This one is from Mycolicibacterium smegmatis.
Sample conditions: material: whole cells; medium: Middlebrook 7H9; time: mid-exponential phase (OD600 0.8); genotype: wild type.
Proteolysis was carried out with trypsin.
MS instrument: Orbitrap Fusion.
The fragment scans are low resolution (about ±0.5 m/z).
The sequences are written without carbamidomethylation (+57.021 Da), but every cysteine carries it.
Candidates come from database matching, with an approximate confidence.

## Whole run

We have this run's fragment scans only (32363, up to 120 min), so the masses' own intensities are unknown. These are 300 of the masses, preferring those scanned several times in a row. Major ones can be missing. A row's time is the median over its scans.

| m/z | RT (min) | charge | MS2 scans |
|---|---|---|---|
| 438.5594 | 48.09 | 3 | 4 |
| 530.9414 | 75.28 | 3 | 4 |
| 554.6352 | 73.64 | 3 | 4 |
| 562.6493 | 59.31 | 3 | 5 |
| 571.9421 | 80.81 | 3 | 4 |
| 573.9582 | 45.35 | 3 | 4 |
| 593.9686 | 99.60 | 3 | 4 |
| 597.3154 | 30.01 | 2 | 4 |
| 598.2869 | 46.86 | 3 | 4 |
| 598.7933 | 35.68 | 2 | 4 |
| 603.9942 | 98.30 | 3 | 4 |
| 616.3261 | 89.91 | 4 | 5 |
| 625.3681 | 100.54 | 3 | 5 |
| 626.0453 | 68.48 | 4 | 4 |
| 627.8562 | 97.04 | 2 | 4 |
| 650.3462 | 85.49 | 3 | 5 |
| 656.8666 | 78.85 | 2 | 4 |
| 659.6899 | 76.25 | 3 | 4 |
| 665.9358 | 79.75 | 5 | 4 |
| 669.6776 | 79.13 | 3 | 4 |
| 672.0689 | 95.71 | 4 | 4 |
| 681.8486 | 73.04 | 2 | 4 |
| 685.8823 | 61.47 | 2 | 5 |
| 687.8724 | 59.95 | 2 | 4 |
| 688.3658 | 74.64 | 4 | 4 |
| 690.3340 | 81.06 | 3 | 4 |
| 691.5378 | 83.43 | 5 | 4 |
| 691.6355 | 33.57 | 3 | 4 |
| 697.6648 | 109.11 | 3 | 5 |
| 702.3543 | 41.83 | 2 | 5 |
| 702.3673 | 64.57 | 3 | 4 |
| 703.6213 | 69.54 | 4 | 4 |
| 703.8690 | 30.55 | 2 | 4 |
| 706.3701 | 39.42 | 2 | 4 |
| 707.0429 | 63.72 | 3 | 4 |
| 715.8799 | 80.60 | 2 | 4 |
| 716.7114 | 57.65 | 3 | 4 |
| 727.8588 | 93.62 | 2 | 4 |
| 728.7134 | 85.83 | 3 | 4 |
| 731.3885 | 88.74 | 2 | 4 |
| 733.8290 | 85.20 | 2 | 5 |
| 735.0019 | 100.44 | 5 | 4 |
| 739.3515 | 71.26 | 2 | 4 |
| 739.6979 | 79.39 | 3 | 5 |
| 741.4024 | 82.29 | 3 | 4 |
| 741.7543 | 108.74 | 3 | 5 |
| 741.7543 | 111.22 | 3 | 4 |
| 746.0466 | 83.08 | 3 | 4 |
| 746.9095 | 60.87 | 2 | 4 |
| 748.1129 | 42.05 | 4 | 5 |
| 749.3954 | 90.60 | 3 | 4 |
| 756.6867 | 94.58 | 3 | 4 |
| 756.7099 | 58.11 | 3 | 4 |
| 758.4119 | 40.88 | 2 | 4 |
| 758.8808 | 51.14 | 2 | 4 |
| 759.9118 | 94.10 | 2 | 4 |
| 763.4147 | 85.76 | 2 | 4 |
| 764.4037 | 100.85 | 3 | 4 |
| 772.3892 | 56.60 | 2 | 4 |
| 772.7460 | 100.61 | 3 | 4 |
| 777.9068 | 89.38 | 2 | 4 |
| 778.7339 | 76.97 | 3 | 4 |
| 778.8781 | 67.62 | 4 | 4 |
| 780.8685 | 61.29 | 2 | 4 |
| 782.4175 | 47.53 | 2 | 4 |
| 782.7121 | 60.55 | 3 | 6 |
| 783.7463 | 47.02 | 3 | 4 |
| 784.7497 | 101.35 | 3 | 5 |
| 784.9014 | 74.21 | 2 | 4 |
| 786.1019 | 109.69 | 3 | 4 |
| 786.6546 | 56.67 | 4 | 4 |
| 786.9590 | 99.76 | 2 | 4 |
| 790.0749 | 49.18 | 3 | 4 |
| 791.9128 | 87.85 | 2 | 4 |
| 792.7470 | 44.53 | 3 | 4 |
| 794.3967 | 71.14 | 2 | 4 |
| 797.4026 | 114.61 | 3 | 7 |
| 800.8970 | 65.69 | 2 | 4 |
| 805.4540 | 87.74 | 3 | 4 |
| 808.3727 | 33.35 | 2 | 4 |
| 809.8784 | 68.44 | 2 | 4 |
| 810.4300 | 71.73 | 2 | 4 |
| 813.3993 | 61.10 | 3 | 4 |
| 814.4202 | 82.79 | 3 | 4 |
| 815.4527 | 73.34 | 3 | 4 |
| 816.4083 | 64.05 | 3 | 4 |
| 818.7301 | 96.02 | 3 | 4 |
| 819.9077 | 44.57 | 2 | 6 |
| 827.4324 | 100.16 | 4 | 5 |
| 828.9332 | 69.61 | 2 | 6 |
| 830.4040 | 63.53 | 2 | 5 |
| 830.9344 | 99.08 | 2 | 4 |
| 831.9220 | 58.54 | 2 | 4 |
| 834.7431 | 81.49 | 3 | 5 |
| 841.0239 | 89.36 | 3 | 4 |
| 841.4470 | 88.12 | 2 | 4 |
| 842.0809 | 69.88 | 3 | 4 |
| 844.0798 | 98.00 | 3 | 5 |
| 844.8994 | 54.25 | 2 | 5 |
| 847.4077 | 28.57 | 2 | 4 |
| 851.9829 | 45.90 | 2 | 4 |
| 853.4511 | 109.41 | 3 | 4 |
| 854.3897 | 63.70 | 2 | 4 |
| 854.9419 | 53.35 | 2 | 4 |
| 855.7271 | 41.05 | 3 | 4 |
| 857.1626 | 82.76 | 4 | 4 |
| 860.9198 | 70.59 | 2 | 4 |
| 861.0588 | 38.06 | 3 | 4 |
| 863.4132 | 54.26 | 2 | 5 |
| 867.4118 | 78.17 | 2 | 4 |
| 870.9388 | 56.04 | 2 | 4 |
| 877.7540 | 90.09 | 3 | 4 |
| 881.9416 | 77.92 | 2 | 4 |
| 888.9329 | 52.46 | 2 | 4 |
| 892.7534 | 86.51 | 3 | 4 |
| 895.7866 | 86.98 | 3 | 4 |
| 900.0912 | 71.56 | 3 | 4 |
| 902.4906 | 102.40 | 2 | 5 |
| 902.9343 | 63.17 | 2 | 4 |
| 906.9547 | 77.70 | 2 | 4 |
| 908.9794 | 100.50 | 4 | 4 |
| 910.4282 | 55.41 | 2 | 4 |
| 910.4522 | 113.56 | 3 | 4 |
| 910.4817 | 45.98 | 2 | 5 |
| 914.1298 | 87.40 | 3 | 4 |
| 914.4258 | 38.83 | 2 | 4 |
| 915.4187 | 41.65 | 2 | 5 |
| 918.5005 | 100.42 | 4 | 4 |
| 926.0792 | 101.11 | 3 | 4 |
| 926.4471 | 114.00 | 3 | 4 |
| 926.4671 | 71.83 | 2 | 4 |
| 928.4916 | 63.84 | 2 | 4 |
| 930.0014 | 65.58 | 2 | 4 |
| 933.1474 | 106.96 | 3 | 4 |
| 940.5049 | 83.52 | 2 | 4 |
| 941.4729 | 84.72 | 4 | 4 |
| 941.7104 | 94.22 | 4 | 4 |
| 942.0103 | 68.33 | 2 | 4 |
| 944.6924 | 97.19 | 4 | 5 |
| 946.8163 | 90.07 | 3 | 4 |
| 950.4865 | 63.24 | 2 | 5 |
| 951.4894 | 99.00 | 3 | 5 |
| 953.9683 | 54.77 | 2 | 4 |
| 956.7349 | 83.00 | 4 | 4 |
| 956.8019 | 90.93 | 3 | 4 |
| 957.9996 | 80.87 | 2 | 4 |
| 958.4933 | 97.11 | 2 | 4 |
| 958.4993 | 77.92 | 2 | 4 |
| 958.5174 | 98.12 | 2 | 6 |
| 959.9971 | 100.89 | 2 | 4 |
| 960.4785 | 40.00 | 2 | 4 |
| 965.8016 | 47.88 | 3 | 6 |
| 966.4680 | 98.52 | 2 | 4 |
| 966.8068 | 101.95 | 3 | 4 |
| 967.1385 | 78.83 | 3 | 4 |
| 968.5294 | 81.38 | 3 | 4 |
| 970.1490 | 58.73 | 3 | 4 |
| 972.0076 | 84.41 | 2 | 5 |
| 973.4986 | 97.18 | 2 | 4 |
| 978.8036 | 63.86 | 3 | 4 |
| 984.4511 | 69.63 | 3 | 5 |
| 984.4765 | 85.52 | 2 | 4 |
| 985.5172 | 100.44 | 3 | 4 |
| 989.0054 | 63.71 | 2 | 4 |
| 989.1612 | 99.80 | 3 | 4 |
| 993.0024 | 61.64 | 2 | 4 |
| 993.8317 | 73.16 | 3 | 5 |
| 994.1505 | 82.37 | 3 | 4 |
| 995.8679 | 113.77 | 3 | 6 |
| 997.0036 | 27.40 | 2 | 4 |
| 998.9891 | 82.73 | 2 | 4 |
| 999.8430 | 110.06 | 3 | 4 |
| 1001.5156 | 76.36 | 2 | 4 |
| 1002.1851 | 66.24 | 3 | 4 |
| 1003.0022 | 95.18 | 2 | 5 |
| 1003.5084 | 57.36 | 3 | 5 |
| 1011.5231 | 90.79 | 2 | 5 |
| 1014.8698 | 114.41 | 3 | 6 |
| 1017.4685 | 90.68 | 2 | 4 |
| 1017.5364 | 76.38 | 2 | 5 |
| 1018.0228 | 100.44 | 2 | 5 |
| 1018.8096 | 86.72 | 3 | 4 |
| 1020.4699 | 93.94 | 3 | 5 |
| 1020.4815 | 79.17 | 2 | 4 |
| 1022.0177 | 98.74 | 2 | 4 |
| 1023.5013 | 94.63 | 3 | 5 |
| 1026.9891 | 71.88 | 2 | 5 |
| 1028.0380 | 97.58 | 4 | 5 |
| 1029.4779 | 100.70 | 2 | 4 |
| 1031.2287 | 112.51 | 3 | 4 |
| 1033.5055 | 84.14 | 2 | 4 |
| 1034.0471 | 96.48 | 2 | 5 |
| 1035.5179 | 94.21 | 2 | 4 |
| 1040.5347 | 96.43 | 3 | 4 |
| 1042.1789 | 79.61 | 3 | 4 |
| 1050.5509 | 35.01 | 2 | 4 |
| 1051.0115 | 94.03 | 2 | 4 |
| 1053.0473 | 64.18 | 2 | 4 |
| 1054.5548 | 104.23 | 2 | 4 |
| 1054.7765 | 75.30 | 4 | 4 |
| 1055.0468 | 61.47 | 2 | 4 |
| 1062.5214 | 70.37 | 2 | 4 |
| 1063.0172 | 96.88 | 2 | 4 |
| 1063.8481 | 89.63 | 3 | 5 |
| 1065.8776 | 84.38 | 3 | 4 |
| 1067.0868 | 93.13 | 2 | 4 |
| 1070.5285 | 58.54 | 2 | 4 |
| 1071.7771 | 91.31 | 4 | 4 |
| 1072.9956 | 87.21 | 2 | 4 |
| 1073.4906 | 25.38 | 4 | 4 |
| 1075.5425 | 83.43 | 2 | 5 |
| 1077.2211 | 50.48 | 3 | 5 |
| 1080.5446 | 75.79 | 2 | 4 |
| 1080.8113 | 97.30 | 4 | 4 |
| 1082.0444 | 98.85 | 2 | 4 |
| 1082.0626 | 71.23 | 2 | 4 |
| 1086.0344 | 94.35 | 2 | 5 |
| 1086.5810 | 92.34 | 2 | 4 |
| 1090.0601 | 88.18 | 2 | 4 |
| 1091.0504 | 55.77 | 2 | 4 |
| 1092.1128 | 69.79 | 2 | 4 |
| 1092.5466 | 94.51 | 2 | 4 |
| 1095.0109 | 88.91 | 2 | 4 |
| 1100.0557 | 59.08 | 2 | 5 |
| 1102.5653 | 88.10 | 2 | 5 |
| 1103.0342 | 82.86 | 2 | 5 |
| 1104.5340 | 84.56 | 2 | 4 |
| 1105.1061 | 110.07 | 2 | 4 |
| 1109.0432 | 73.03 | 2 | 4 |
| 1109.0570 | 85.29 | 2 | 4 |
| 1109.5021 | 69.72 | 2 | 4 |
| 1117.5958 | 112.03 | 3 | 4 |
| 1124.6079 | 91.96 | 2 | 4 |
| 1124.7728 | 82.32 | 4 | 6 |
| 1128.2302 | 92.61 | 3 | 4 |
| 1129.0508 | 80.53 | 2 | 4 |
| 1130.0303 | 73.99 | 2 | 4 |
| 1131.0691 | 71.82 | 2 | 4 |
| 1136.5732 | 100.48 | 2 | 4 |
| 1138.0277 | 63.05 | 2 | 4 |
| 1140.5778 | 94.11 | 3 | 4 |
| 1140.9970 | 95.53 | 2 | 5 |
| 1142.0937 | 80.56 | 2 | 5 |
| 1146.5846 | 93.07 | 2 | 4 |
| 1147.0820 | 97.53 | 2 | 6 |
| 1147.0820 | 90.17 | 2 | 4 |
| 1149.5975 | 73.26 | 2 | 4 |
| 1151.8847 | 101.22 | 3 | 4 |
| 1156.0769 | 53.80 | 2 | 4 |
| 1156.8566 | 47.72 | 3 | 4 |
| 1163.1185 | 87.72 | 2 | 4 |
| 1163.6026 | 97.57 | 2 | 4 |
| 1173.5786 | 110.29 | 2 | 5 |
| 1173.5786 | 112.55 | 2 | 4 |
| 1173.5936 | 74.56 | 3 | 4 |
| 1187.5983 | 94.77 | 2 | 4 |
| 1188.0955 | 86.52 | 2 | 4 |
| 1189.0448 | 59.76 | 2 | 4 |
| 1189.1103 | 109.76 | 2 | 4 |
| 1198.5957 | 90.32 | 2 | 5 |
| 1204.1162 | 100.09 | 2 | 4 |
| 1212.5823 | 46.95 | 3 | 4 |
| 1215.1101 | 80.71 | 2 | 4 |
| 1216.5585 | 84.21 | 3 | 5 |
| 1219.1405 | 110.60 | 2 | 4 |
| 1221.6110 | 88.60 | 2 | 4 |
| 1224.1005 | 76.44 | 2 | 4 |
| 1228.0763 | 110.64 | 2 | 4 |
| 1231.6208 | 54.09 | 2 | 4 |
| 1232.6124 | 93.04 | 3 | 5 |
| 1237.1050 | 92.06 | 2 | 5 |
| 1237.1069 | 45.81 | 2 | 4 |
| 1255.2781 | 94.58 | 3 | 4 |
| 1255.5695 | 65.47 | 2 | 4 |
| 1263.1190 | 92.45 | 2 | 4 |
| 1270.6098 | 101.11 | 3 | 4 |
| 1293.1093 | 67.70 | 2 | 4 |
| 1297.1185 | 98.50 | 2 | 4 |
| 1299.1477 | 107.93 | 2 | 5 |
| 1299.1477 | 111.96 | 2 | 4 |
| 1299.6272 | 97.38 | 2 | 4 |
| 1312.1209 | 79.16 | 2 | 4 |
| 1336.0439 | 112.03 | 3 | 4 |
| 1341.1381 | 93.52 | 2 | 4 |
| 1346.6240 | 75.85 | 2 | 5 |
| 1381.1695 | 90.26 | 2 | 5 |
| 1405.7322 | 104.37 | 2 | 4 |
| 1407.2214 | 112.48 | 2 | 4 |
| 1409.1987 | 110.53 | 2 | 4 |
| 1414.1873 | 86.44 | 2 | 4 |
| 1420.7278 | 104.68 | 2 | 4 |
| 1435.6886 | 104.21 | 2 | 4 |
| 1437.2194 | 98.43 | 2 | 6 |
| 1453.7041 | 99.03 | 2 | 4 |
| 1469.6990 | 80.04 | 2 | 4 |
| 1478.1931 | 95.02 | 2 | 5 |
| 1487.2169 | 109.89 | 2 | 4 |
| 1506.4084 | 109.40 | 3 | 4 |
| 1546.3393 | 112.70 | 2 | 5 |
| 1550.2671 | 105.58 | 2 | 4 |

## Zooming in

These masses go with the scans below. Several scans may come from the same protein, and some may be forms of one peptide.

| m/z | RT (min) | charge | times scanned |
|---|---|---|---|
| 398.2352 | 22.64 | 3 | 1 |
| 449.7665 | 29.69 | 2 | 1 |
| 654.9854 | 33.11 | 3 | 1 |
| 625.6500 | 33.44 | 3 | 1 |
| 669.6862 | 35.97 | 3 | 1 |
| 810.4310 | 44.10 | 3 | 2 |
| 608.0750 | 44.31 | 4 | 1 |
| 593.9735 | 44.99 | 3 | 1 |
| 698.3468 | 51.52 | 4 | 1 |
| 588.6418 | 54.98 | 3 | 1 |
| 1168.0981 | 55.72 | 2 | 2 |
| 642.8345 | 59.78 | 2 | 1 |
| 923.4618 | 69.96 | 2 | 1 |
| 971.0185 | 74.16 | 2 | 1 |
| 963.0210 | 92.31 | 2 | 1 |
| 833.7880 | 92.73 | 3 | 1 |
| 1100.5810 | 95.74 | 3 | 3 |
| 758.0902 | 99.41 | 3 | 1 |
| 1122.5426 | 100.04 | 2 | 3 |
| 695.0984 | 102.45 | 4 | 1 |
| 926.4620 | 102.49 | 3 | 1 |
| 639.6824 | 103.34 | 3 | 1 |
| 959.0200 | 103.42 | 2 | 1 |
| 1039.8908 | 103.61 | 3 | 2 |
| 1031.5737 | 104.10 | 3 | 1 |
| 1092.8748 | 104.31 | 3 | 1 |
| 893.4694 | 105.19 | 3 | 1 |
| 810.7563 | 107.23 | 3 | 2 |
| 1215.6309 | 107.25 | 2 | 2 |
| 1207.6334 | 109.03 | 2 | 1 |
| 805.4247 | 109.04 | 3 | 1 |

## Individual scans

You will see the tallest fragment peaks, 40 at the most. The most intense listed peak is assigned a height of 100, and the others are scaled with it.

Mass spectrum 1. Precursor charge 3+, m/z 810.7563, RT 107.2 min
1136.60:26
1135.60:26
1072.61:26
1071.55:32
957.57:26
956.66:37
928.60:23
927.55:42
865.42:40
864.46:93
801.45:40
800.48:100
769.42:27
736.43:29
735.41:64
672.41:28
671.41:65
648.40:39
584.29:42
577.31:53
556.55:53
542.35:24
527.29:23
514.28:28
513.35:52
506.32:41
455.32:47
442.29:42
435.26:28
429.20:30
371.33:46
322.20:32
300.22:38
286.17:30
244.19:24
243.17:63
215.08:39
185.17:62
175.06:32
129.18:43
Rank 1: IELGEVQSALAALDGVESAAAIM[+15.9949]R
Estimated probability: 99%
Close rivals: none
Identified fragments:
y1 175.06
y2 322.20
y3 435.26
y4 506.32
y5 577.31
y6 648.40
y7 735.41
y8 864.46
y11 1135.60
b2 243.17
b5 542.35
b7 769.42
a2 215.08
b9 or b19^2 927.55
y7 iso1 736.43
y8 iso1 865.42

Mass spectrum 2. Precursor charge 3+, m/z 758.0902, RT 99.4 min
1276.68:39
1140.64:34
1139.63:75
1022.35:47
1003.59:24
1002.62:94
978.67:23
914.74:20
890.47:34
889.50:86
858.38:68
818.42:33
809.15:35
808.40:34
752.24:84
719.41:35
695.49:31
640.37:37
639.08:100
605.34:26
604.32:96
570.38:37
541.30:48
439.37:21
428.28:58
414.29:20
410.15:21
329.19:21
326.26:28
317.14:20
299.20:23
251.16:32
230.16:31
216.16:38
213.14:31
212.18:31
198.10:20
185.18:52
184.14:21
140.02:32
Rank 1: QTSQLVLIIHHLAVDGVSWR
Estimated probability: 99%
Close rivals: none
Identified fragments:
y5 604.32
y6 719.41
y7 818.42
y7^2 410.15
y8 889.50
y9 1002.62
y10 1139.63
y10^2 570.38
y11 1276.68
y11^2 639.08
y12^2 695.49
y14^2 808.40
y15^2 858.38
y16^2 914.74
y18^2 1022.35
b2 230.16
b3 317.14
b6^2 329.19
b2-18 212.18
b2-17 213.14
b3-18 299.20
b5-17 541.30
b6-17 640.37
b9-18 or y17^2 978.67
y5 iso1 605.34
y8 iso1 890.47
y9 iso1 1003.59
y10 iso1 1140.64

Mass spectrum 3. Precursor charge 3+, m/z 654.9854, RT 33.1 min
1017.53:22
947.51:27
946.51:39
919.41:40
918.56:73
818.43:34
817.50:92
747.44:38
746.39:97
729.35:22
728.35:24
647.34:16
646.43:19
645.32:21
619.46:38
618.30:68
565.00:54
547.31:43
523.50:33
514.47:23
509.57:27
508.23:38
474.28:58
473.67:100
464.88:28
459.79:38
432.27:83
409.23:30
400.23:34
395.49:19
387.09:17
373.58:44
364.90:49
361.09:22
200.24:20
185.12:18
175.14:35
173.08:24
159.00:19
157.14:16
Rank 1: LADHAHTAEVTAQADAWR
Estimated probability: 99%
Close rivals: none
Identified fragments:
y1 175.14
y2 361.09
y3 432.27
y4 547.31
y5 618.30
y8 918.56
y8^2 459.79
y9 1017.53
b2 185.12
b5 508.23
b6 645.32
b9 946.51
b9^2 473.67
b10^2 523.50
b9-18^2 464.88
b10-18^2 514.47
a2 or y1-18 157.14
y9^2 or y14^3 509.57
b11-18^2 or y10-18^2 565.00
y6 or b7 746.39
y7 or b8 817.50
imm. W 159.00
y8 iso1 919.41
b9 iso1 947.51

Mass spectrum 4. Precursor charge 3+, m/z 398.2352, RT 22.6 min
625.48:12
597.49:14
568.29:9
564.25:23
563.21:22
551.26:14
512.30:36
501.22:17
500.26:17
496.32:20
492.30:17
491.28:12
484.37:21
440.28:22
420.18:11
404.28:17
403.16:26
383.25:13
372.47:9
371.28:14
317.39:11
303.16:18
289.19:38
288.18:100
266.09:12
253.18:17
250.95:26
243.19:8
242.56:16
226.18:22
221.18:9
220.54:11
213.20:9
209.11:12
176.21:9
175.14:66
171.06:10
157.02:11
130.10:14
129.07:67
Rank 1: IRELLQHQR
Estimated probability: 90%
Close rivals: none
Identified fragments:
y1 175.14
y2 303.16
y3 440.28
y4 568.29
b4 512.30
b5 625.48
b2-17 253.18
a3 371.28

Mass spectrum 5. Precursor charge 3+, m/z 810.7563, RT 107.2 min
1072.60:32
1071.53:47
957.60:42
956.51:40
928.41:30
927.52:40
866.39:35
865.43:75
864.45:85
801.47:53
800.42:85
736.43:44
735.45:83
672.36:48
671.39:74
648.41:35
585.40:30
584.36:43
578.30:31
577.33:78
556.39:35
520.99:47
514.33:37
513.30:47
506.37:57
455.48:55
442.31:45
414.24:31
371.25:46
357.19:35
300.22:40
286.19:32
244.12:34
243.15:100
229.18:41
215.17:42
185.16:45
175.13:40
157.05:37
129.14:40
The same precursor as scan 1 and at about the same time. The peaks in common include scan 1's b2, y1, y4, y5, y6, y7 and y8.
Rank 1: IELGEVQSALAALDGVESAAAIM[+15.9949]R
Estimated probability: 90%
Close rivals: none
Identified fragments:
y1 175.13
y4 506.37
y5 577.33
y6 648.41
y7 735.45
y8 864.45
b2 243.15
a2 215.17
b9 or b19^2 927.52
y5 iso1 578.30
y7 iso1 736.43

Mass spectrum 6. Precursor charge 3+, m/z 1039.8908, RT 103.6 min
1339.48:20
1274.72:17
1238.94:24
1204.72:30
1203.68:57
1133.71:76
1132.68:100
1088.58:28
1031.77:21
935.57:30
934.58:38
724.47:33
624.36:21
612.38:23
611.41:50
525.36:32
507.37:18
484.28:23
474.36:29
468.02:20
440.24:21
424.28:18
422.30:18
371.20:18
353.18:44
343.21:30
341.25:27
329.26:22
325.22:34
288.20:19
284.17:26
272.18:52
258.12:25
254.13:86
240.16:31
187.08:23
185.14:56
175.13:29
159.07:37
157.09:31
Rank 1: LASVATVATEIGVVDDGTGSAAPTPIIHWLR
Estimated probability: 99%
Close rivals: none
Identified fragments:
y1 175.13
y2 288.20
y3 474.36
y4 611.41
y5 724.47
y7 934.58
y7^2 468.02
y9 1132.68
y10 1203.68
y11 1274.72
y20^2 1031.77
y21^2 1088.58
y24^2 1238.94
b2 185.14
b3 272.18
b4 371.20
b3-18 254.13
b4-18 353.18
b5-18 424.28
b6-18 525.36
b7-18 624.36
a4 343.21
y1-18 or a2 157.09
imm. W 159.07
y4 iso1 612.38
y9 iso1 1133.71
y10 iso1 1204.72

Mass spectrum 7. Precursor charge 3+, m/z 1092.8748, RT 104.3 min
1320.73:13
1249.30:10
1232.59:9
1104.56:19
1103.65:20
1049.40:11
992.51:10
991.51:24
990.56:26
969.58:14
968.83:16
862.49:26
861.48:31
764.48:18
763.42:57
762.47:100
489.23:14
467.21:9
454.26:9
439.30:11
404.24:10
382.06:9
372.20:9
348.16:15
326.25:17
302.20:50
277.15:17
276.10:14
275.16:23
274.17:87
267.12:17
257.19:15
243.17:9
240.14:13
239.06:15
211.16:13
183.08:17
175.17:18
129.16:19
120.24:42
Rank 1: ATFFEADGQVFQKPLDYSELEVPLYDVR
Estimated probability: 90%
Close rivals: none
Identified fragments:
y1 175.17
y2 274.17
y6 762.47
y7 861.48
y8 990.56
y9 1103.65
y10 1232.59
y16^2 968.83
b4 467.21
y2-17 257.19
y3-17 372.20
b3-18 302.20
b10-17 1049.40
b22-18^2 1249.30
a4 439.30
imm. F 120.24
y6 iso1 763.42

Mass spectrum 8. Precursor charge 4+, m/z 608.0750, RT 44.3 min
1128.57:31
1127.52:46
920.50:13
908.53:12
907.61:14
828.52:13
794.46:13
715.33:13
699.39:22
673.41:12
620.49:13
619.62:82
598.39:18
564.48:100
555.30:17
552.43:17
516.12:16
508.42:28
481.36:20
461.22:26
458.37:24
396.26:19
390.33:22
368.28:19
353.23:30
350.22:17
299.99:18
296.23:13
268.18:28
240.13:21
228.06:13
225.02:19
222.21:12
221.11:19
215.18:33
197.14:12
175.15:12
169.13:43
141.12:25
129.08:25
Rank 1: EILAKPAALPAVQPDTDTHASAGR
Estimated probability: 90%
Close rivals: none
Identified fragments:
y1 175.15
y4 390.33
y5 461.22
y6 598.39
y6^2 299.99
y7 699.39
y7^2 350.22
y9^2 458.37
y11 1127.52
y11^2 564.48
y15^3 508.42
b5 555.30
b8 794.46
b9 907.61
b2-18 225.02
a2 215.18
y11 iso1 1128.57

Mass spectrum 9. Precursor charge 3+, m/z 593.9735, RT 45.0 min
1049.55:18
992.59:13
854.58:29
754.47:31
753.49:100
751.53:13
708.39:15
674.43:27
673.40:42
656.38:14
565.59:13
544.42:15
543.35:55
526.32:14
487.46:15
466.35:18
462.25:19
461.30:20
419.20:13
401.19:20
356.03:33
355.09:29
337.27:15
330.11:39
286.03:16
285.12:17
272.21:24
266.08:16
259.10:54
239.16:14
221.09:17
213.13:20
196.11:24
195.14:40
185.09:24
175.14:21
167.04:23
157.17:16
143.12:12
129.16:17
Rank 1: EM[+15.9949]AAEIQHTPLPLTGR
Estimated probability: 90%
Close rivals: none
Identified fragments:
y1 175.14
y3^2 167.04
y5 543.35
y5^2 272.21
y6 656.38
y7 753.49
y8 854.58
b4 419.20
y1-18 157.17
y5-17 526.32
y9-18^2 487.46
b2-18 259.10
b3-18 330.11
b4-18 401.19
y5 iso1 544.42
y7 iso1 754.47

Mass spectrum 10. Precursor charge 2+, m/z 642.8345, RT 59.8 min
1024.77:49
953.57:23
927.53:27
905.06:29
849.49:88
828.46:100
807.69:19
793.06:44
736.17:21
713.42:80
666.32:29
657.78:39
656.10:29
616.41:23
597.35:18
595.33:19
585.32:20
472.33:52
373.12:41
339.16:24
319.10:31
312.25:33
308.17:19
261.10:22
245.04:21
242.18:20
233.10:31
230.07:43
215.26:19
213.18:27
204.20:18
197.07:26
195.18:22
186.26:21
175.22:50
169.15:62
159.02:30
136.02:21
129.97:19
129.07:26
Rank 1: MEPVDGALPLSR
Estimated probability: 99%
Close rivals: none
Identified fragments:
y1 175.22
y4 472.33
y5 585.32
y7 713.42
y8 828.46
y9 927.53
y10 1024.77
b2 261.10
y2-17 245.04
a2 233.10

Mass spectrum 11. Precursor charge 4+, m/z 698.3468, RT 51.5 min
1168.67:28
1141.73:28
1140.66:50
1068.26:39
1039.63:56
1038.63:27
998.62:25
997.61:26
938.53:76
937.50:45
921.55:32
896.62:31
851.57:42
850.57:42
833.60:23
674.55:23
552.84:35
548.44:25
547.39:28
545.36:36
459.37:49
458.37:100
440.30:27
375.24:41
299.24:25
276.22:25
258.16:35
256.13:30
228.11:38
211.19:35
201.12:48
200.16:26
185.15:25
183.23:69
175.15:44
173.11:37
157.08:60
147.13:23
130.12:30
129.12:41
Rank 1: SGTPITVDVEGHGRHEELASDIDLSR
Estimated probability: 60%
Close rivals: none
Identified fragments:
y1 175.15
y3 375.24
y16^2 896.62
y19^2 1068.26
y1-18 157.08
b3-18 228.11
b11-18 1038.63

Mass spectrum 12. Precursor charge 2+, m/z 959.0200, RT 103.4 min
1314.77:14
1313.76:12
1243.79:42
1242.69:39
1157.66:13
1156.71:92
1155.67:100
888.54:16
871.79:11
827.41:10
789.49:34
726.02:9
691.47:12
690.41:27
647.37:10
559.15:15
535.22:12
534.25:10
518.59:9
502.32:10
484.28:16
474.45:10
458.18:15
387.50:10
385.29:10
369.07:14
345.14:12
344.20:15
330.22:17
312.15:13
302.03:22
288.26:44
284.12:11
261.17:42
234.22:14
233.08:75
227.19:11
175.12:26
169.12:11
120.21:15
Rank 1: FILDDASPVAVVTTAELR
Estimated probability: 99%
Close rivals: none
Identified fragments:
y1 175.12
y2 288.26
y6 690.41
y7 789.49
y8 888.54
y11 1155.67
y12 1242.69
y13 1313.76
b2 261.17
a2 233.08
a6 647.37
y6 iso1 691.47
y11 iso1 1156.71

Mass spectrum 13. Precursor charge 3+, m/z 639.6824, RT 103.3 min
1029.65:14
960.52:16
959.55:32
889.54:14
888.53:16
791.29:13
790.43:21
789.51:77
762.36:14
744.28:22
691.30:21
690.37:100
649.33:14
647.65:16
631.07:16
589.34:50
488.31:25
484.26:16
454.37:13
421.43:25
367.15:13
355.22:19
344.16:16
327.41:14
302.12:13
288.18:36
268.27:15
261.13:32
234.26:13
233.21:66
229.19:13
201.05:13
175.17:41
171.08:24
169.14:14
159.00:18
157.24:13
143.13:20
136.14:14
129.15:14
The same neutral mass as scan 12, in a different charge state and at about the same time. Shared peaks include that scan's b2, y1, y2, y6, y7 and y8.
Rank 1: FILDDASPVAVVTTAELR
Estimated probability: 99%
Close rivals: none
Identified fragments:
y1 175.17
y2 288.18
y4 488.31
y5 589.34
y6 690.37
y7 789.51
y8 888.53
y9 959.55
b2 261.13
b7 762.36
b10 1029.65
b7-18 744.28
a2 233.21
y6 iso1 691.30
y7 iso1 790.43
y9 iso1 960.52

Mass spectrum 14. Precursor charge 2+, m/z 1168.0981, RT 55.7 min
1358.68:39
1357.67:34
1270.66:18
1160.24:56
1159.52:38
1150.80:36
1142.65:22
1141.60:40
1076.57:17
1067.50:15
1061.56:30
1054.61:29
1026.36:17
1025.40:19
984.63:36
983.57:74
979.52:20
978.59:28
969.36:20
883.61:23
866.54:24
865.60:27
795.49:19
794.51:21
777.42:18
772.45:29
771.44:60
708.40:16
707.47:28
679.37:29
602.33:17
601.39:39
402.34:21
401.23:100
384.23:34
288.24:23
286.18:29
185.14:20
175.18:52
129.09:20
Rank 1: LATIGNHSALSESAPDAVSIPER
Estimated probability: 99%
Close rivals: none
Identified fragments:
y1 175.18
y3 401.23
y5 601.39
y7 771.44
y9 983.57
y10 1054.61
y11 1141.60
y12 1270.66
y13 1357.67
y17^2 883.61
y19^2 969.36
b2 185.14
b3 286.18
b7 707.47
b8 794.51
b9 865.60
b10 978.59
y3-17 384.23
b8-17 777.42
y13^2 or a7 679.37
parent-18^2 1159.52
y3 iso1 402.34
y5 iso1 602.33
b7 iso1 708.40
y7 iso1 772.45
b10 iso1 979.52
y9 iso1 984.63
y11 iso1 1142.65

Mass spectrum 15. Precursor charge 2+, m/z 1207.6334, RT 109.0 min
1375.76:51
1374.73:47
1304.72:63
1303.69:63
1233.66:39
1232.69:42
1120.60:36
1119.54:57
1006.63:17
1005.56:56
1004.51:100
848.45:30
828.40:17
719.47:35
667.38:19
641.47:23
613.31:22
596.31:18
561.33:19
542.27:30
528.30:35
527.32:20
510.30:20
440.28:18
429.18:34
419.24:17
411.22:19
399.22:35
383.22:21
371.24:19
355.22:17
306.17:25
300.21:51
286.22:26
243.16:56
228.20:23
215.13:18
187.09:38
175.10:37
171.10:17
Relative to scan 1, the neutral mass is about 15.99 Da lighter. Recurring here: scan 1's b2, b5 and y1. Moved by the same mass: scan 1's y2 to 306.17, y3 to 419.24, y5 to 561.33, y7 to 719.47, y8 to 848.45.
Rank 1: IELGEVQSALAALDGVESAAAIMR
Estimated probability: 99%
Close rivals: none
Identified fragments:
y1 175.10
y2 306.17
y3 419.24
y5 561.33
y7 719.47
y8 848.45
y10 1004.51
y11 1119.54
y12 1232.69
y13 1303.69
y14 1374.73
b2 243.16
b5 542.27
b6 641.47
a2 215.13
a6 613.31
a8 828.40
y10 iso1 1005.56
y11 iso1 1120.60
y12 iso1 1233.66
y13 iso1 1304.72

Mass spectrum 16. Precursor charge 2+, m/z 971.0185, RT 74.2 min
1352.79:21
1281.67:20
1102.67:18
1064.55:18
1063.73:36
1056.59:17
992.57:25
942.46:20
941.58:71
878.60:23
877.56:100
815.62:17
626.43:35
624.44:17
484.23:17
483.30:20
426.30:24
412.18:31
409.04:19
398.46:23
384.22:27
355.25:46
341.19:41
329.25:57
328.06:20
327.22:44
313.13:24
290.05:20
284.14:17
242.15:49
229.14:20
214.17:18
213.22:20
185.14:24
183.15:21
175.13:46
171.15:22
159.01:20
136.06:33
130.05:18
Rank 1: LGAIVAAM[+15.9949]AADPAM[+15.9949]PLAAVR
Estimated probability: 90%
Close rivals: none
Identified fragments:
y1 175.13
y6 626.43
y9 941.58
y10 1056.59
b2 171.15
b3 242.15
b4 355.25
a5 426.30
y3-18 or a4 327.22
y9 iso1 942.46

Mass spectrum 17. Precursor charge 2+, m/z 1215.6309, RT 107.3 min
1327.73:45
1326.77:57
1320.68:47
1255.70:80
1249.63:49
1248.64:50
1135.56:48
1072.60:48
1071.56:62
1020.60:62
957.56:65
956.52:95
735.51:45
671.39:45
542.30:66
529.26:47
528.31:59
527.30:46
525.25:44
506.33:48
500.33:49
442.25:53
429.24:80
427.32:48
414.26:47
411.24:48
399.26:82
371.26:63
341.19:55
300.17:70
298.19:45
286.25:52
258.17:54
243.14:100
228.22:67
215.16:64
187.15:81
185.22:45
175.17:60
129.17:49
The same neutral mass as scan 1, at another charge and at about the same time. Recurring here: that scan's b2, b5, y1, y4, y7 and y11.
Rank 1: IELGEVQSALAALDGVESAAAIM[+15.9949]R
Estimated probability: 90%
Close rivals: none
Identified fragments:
y1 175.17
y4 506.33
y7 735.51
y10 1020.60
y11 1135.56
y12 1248.64
b2 243.14
b5 542.30
a2 215.16
y12 iso1 1249.63

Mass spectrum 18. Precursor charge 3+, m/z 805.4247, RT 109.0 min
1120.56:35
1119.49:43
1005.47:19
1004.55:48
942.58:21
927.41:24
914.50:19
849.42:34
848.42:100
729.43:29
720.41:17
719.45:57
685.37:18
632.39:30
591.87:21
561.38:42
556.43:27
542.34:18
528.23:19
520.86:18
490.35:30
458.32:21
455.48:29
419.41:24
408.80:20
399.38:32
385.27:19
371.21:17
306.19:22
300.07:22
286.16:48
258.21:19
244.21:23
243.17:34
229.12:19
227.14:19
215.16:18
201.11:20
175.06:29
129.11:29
The same neutral mass as scan 15, in a different charge state and at about the same time. The peaks in common include scan 15's y1, y2, y3, y5, y7, y8, y10 and y11.
Rank 1: IELGEVQSALAALDGVESAAAIMR
Estimated probability: 99%
Close rivals: none
Identified fragments:
y1 175.06
y2 306.19
y3 419.41
y4 490.35
y5 561.38
y6 632.39
y7 719.45
y8 848.42
y10 1004.55
y11 1119.49
b2 243.17
b5 542.34
b10^2 520.86
b11^2 556.43
b12^2 591.87
a2 215.16
a4 or b7^2 385.27
b9 or b19^2 927.41
y7 iso1 720.41
y8 iso1 849.42
y10 iso1 1005.47

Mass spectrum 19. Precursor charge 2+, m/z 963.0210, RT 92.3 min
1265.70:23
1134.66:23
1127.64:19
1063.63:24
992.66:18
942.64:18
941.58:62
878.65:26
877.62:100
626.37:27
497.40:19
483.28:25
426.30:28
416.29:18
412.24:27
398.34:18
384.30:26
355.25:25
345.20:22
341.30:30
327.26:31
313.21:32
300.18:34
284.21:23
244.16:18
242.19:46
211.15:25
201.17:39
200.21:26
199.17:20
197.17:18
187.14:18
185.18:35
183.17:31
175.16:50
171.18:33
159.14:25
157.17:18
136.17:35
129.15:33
Relative to scan 16, the neutral mass is about 16.00 Da lighter. Shared peaks include scan 16's b2, b3, b4, y1, y6 and y9.
Rank 1: LGAIVAAMAADPAM[+15.9949]PLAAVR
Estimated probability: 90%
Close rivals: none
Identified fragments:
y1 175.16
y3 345.20
y4 416.29
y6 626.37
y9 941.58
y11 1127.64
b2 171.18
b3 242.19
b4 355.25
y1-18 157.17
y4-18 398.34
b12-18 1063.63
b13-18 1134.66
a5 426.30
a6 497.40
y3-18 or a4 327.26
y9 iso1 942.64

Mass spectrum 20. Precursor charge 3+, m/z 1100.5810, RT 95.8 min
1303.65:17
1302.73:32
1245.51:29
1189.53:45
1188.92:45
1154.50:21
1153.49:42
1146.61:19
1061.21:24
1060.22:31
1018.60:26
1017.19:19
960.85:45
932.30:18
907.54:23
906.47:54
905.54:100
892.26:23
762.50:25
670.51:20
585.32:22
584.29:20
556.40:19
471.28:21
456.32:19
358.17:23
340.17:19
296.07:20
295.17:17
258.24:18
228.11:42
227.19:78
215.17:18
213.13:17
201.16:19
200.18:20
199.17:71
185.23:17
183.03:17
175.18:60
Rank 1: ILLEDLNIAWAQHHSGQQVQLPAGGTSFLR
Estimated probability: 90%
Close rivals: none
Identified fragments:
y1 175.18
y9 905.54
y10 1018.60
y11 1146.61
y17^2 892.26
y18^2 960.85
y20^2 1060.22
y21^2 1153.49
y22^2 1188.92
y23^2 1245.51
b2 227.19
b5 584.29
a2 199.17
a5 556.40
y9 iso1 906.47

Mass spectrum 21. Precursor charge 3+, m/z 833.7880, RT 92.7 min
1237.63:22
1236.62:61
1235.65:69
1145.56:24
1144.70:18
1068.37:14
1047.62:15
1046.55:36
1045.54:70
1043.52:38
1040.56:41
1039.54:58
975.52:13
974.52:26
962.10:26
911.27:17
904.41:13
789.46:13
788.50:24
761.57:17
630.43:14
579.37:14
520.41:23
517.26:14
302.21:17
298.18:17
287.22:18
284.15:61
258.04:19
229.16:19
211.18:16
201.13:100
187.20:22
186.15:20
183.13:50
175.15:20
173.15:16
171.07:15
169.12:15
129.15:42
Rank 1: ISTIYTSLVTGKPVPEAYFGSLR
Estimated probability: 90%
Close rivals: none
Identified fragments:
y1 175.15
y5 579.37
y9 1039.54
y9^2 520.41
y11 1235.65
y14^2 761.57
y17^2 911.27
y19^2 1043.52
b2 201.13
b3 302.21
b2-18 183.13
b3-18 284.15
a2 173.15
y9 iso1 1040.56
y11 iso1 1236.62

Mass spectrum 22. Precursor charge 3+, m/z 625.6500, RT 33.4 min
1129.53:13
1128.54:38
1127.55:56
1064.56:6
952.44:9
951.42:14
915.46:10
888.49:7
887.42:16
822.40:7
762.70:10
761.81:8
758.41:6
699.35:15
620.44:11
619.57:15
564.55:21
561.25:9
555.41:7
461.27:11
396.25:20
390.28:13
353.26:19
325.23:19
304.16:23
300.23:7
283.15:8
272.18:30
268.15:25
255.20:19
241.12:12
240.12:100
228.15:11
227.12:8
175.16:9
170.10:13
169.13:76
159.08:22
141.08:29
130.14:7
Against scan 8, the neutral mass is about 554.34 Da lighter. Recurring here: scan 8's y1, y4, y5, y7, y11 and y11^2. Shifted by that mass: scan 8's b8 to 240.12 (b3 here), b9 to 353.26 (b4 here).
Rank 1: PAALPAVQPDTDTHASAGR
Estimated probability: 99%
Close rivals: none
Identified fragments:
y1 175.16
y4 390.28
y5 461.27
y7 699.35
y9 915.46
y11 1127.55
y11^2 564.55
y15^2 761.81
b2 169.13
b3 240.12
b4 353.26
b17^2 822.40
y11-18^2 555.41
a2 141.08
a4 325.23
y11 iso1 1128.54

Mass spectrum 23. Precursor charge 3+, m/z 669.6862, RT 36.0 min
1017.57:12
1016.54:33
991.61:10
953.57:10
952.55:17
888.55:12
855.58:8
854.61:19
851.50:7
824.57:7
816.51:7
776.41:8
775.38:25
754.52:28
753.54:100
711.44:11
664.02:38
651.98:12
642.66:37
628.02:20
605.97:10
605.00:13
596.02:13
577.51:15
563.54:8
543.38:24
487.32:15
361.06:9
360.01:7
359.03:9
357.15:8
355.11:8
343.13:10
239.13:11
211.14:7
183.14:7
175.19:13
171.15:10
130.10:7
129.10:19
Relative to scan 9, this peptide measures about 227.14 Da heavier. Recurring here: scan 9's y1, y5, y7 and y8.
Rank 1: AREM[+15.9949]AAEIQHTPLPLTGR
Estimated probability: 90%
Close rivals: none
Identified fragments:
y1 175.19
y5 543.38
y7 753.54
y8 854.61
y9 991.61
b3 357.15
b7 775.38
b9 1016.54
b10^2 577.51
b11^2 628.02
b2-17 211.14
y9-18^2 or b4-17 487.32
b8 or b16^2 888.55
parent-18^3 664.02
y7 iso1 754.52
b7 iso1 776.41
y8 iso1 855.58
b9 iso1 1017.57

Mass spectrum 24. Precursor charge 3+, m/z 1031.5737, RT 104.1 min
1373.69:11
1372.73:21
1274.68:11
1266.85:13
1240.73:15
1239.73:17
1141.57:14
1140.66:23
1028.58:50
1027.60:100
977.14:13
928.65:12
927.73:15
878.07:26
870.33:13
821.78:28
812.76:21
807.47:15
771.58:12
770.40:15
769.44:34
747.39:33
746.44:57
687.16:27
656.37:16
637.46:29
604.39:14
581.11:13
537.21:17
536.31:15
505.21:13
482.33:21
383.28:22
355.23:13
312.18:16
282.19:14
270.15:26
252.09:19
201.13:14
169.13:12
Rank 1: AELADRLPPYM[+15.9949]VPTAIVVLPALPLTSSNK
Estimated probability: 99%
Close rivals: none
Identified fragments:
y5 536.31
y7 746.44
y10 1027.60
y11 1140.66
y12 1239.73
y16^2 812.76
b2 201.13
b6 656.37
b7 769.44
b11^2 637.46
b12 1372.73
b12^2 687.16
b15^2 821.78
b16^2 878.07
b17^2 927.73
b18^2 977.14
b9^2 or b5-18 482.33
y7 iso1 747.39
b7 iso1 770.40
y10 iso1 1028.58
y11 iso1 1141.57
y12 iso1 1240.73
b12 iso1 1373.69

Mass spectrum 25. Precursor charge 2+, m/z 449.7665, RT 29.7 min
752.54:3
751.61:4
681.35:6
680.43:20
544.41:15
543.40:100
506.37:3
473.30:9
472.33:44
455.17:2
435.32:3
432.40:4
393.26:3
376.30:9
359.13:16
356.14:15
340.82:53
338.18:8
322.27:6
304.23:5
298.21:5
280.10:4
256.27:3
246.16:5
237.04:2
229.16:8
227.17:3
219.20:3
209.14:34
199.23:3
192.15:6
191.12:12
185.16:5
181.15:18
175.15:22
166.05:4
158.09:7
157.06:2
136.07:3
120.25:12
Rank 1: FAHALLAR
Estimated probability: 99%
Close rivals: none
Identified fragments:
y1 175.15
y2 246.16
y3 359.13
y4 472.33
y5 543.40
y6 680.43
y6^2 340.82
y7^2 376.30
b2 219.20
b3 356.14
y1-18 157.06
y1-17 158.09
y2-17 229.16
b3-18 338.18
a2 191.12
y4 iso1 473.30
y5 iso1 544.41
y6 iso1 681.35

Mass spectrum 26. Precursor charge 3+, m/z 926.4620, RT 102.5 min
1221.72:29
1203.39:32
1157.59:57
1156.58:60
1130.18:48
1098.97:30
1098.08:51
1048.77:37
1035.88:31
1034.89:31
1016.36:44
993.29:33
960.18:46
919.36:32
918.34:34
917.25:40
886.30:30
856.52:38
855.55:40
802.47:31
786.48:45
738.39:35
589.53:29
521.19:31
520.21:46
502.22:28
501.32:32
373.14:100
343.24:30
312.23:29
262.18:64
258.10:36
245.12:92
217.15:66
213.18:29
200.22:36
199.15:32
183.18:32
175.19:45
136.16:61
Rank 1: DEQFYLFGLGHHISVDGLGM[+15.9949]ALVSR
Estimated probability: 90%
Close rivals: none
Identified fragments:
y1 175.19
y2 262.18
y22^2 1203.39
y22^3 802.47
b2 245.12
b3 373.14
b4 520.21
y3-18 343.24
a2 217.15
imm. Y 136.16

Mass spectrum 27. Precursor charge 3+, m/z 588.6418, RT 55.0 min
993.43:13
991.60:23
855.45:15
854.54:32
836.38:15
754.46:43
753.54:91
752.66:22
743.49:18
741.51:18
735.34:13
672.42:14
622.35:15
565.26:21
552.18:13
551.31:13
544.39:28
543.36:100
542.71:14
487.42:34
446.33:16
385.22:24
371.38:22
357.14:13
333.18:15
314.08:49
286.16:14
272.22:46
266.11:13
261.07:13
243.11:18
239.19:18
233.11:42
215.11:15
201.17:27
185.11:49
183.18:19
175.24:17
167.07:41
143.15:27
Against scan 9, this peptide measures about 16.00 Da lighter. The peaks in common include that scan's y1, y5, y5^2, y7 and y8.
Rank 1: EMAAEIQHTPLPLTGR
Estimated probability: 99%
Close rivals: none
Identified fragments:
y1 175.24
y3 333.18
y4 446.33
y5 543.36
y5^2 272.22
y7 753.54
y8 854.54
y9 991.60
y14^2 752.66
b2 261.07
y9-18^2 487.42
y10-18^2 551.31
y12-18^2 672.42
y14-18^2 743.49
b2-18 243.11
b3-18 314.08
b4-18 385.22
a2 233.11
y5 iso1 544.39
y7 iso1 754.46
y8 iso1 855.45

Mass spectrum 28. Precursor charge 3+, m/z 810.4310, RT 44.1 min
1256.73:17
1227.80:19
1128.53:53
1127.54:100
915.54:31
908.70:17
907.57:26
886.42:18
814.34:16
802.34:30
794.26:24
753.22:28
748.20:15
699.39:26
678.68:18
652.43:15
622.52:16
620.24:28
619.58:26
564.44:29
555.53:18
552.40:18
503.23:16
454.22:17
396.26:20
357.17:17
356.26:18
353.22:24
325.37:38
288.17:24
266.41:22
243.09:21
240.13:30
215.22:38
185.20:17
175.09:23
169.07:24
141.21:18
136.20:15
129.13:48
The same neutral mass as scan 8, at another charge and at about the same time. Shared peaks include scan 8's b9, y1, y7, y11 and y11^2.
Rank 1: EILAKPAALPAVQPDTDTHASAGR
Estimated probability: 99%
Close rivals: none
Identified fragments:
y1 175.09
y7 699.39
y8 814.34
y9 915.54
y11 1127.54
y11^2 564.44
b2 243.09
b3 356.26
b6 652.43
b9 907.57
b9^2 454.22
a2 215.22
b9 iso1 908.70
y11 iso1 1128.53

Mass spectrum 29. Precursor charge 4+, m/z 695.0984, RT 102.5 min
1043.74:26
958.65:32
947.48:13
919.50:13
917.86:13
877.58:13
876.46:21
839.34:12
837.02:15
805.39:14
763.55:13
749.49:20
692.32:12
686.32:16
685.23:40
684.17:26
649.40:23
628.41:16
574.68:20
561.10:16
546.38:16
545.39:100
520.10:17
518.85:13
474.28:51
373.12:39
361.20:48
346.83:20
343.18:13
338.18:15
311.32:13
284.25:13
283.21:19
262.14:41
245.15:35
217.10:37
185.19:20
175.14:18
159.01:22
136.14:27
The same neutral mass as scan 26, at another charge and at about the same time. Shared peaks include that scan's b2, b3, y1 and y2.
Rank 1: DEQFYLFGLGHHISVDGLGM[+15.9949]ALVSR
Estimated probability: 99%
Close rivals: none
Identified fragments:
y1 175.14
y2 262.14
y3 361.20
y4 474.28
y5 545.39
y6 692.32
y6^2 346.83
y7 749.49
y9 919.50
y18^2 917.86
b2 245.15
b3 373.12
b17^2 958.65
b19^2 1043.74
y3-18 343.18
a2 217.10
b4 or b13^3 520.10
imm. Y 136.14
y5 iso1 546.38

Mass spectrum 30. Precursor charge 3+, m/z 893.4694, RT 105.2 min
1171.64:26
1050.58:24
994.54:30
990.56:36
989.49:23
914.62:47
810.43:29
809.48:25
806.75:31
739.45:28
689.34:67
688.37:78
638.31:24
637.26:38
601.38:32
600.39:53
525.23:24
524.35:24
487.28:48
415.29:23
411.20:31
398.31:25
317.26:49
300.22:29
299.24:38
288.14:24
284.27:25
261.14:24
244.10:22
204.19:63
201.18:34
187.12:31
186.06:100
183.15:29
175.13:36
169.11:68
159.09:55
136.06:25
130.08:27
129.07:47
Rank 1: GQLDIWLSHESGLAGAEWQLGLLGK
Estimated probability: 90%
Close rivals: none
Identified fragments:
y2 204.19
y3 317.26
y5 487.28
y5^2 244.10
y6 600.39
y8 914.62
y11 1171.64
b2 186.06
b3 299.24
b9 1050.58
y1-18 129.07
b2-17 169.11
b7-17 or b16-18^2 809.48
imm. W 159.09

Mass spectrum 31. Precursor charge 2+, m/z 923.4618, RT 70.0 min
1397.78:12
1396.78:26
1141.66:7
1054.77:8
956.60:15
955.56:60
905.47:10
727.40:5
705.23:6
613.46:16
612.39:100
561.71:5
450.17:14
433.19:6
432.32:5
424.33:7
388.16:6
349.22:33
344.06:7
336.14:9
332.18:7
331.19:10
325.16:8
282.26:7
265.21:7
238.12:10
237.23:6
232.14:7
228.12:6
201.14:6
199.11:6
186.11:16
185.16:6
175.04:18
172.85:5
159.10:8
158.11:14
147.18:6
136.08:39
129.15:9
Rank 1: NAYTPSASVPMDPAIVGR
Estimated probability: 99%
Close rivals: none
Identified fragments:
y1 175.04
y2 232.14
y6 612.39
y7 727.40
y9 955.56
y10 1054.77
y11 1141.66
y14 1396.78
b2 186.11
b3 349.22
b4 450.17
b7 705.23
b4-18 432.32
b4-17 433.19
a2 or y1-17 158.11
y3 or b3-18 331.19
imm. Y 136.08
y6 iso1 613.46
y9 iso1 956.60
y14 iso1 1397.78

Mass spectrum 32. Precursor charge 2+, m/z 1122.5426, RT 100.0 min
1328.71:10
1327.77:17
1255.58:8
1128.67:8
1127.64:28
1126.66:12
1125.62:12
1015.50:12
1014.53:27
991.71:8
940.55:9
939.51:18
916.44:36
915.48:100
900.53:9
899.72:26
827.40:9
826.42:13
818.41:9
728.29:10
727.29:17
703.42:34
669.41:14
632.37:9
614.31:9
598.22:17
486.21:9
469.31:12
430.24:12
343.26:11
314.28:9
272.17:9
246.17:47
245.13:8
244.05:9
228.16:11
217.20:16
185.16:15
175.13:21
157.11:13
Rank 1: VQDSDGEWSLLVPDAATVDAR
Estimated probability: 99%
Close rivals: none
Identified fragments:
y1 175.13
y2 246.17
y6 632.37
y7 703.42
y8 818.41
y9 915.48
y10 1014.53
y11 1127.64
y13 1327.77
b2 228.16
b3 343.26
b4 430.24
y1-18 157.11
y6-18 614.31
y9 iso1 916.44
y10 iso1 1015.50
y11 iso1 1128.67
y13 iso1 1328.71

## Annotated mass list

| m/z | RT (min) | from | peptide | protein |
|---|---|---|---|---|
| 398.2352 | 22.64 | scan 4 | IRELLQHQR | mps1 |
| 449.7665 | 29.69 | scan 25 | FAHALLAR | mps1 |
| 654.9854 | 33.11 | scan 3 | LADHAHTAEVTAQADAWR | mps1 |
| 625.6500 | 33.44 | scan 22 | PAALPAVQPDTDTHASAGR | mps1 |
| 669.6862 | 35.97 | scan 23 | AREM[+15.9949]AAEIQHTPLPLTGR | mps1 |
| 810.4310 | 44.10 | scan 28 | EILAKPAALPAVQPDTDTHASAGR | mps1 |
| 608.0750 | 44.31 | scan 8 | EILAKPAALPAVQPDTDTHASAGR | mps1 |
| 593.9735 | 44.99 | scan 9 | EM[+15.9949]AAEIQHTPLPLTGR | mps1 |
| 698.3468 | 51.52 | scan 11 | SGTPITVDVEGHGRHEELASDIDLSR (uncertain) | mps1, if the peptide is right |
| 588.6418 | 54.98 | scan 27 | EMAAEIQHTPLPLTGR | mps1 |
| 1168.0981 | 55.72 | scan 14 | LATIGNHSALSESAPDAVSIPER | mps1 |
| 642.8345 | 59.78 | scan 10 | MEPVDGALPLSR | mps1 |
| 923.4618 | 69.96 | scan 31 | NAYTPSASVPMDPAIVGR | mps1 |
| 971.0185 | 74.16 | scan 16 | LGAIVAAM[+15.9949]AADPAM[+15.9949]PLAAVR | mps1 |
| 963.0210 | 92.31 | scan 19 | LGAIVAAMAADPAM[+15.9949]PLAAVR | mps1 |
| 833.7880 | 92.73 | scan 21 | ISTIYTSLVTGKPVPEAYFGSLR | mps1 |
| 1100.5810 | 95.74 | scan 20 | ILLEDLNIAWAQHHSGQQVQLPAGGTSFLR | mps1 |
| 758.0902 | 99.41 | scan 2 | QTSQLVLIIHHLAVDGVSWR | mps1 |
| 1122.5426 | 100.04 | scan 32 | VQDSDGEWSLLVPDAATVDAR | mps1 |
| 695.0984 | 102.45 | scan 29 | DEQFYLFGLGHHISVDGLGM[+15.9949]ALVSR | mps1 |
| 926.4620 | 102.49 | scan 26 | DEQFYLFGLGHHISVDGLGM[+15.9949]ALVSR | mps1 |
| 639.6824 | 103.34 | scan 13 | FILDDASPVAVVTTAELR | mps1 |
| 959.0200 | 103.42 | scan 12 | FILDDASPVAVVTTAELR | mps1 |
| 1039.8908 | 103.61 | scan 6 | LASVATVATEIGVVDDGTGSAAPTPIIHWLR | mps1 |
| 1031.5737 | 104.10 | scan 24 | AELADRLPPYM[+15.9949]VPTAIVVLPALPLTSSNK | mps1 |
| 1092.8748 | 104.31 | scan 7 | ATFFEADGQVFQKPLDYSELEVPLYDVR | mps1 |
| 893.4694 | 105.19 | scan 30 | GQLDIWLSHESGLAGAEWQLGLLGK | mps1 |
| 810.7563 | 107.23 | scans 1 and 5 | IELGEVQSALAALDGVESAAAIM[+15.9949]R | mps1 |
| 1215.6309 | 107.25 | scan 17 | IELGEVQSALAALDGVESAAAIM[+15.9949]R | mps1 |
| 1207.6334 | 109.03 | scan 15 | IELGEVQSALAALDGVESAAAIMR | mps1 |
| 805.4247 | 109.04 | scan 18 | IELGEVQSALAALDGVESAAAIMR | mps1 |

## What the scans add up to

- Scans 1, 2, 3, 4, 5, 6, 7, 8, 9, 10, 12, 13, 14, 15, 16, 17, 18, 19, 20, 21, 22, 23, 24, 25, 26, 27, 28, 29, 30, 31 and 32: 22 peptides of Non-ribosomal peptide synthetase (mps1, Q3L892). These scans cover residues 1-37, 63-90, 99-116, 127-151, 153-175, 219-236, 318-326, 413-432, 442-464, 497-504, 550-567, 854-877, 901-929, 1015-1045, 1089-1109, 1145-1194 and 1199-1240 of its 3431 residues. Scan 11 may belong here too.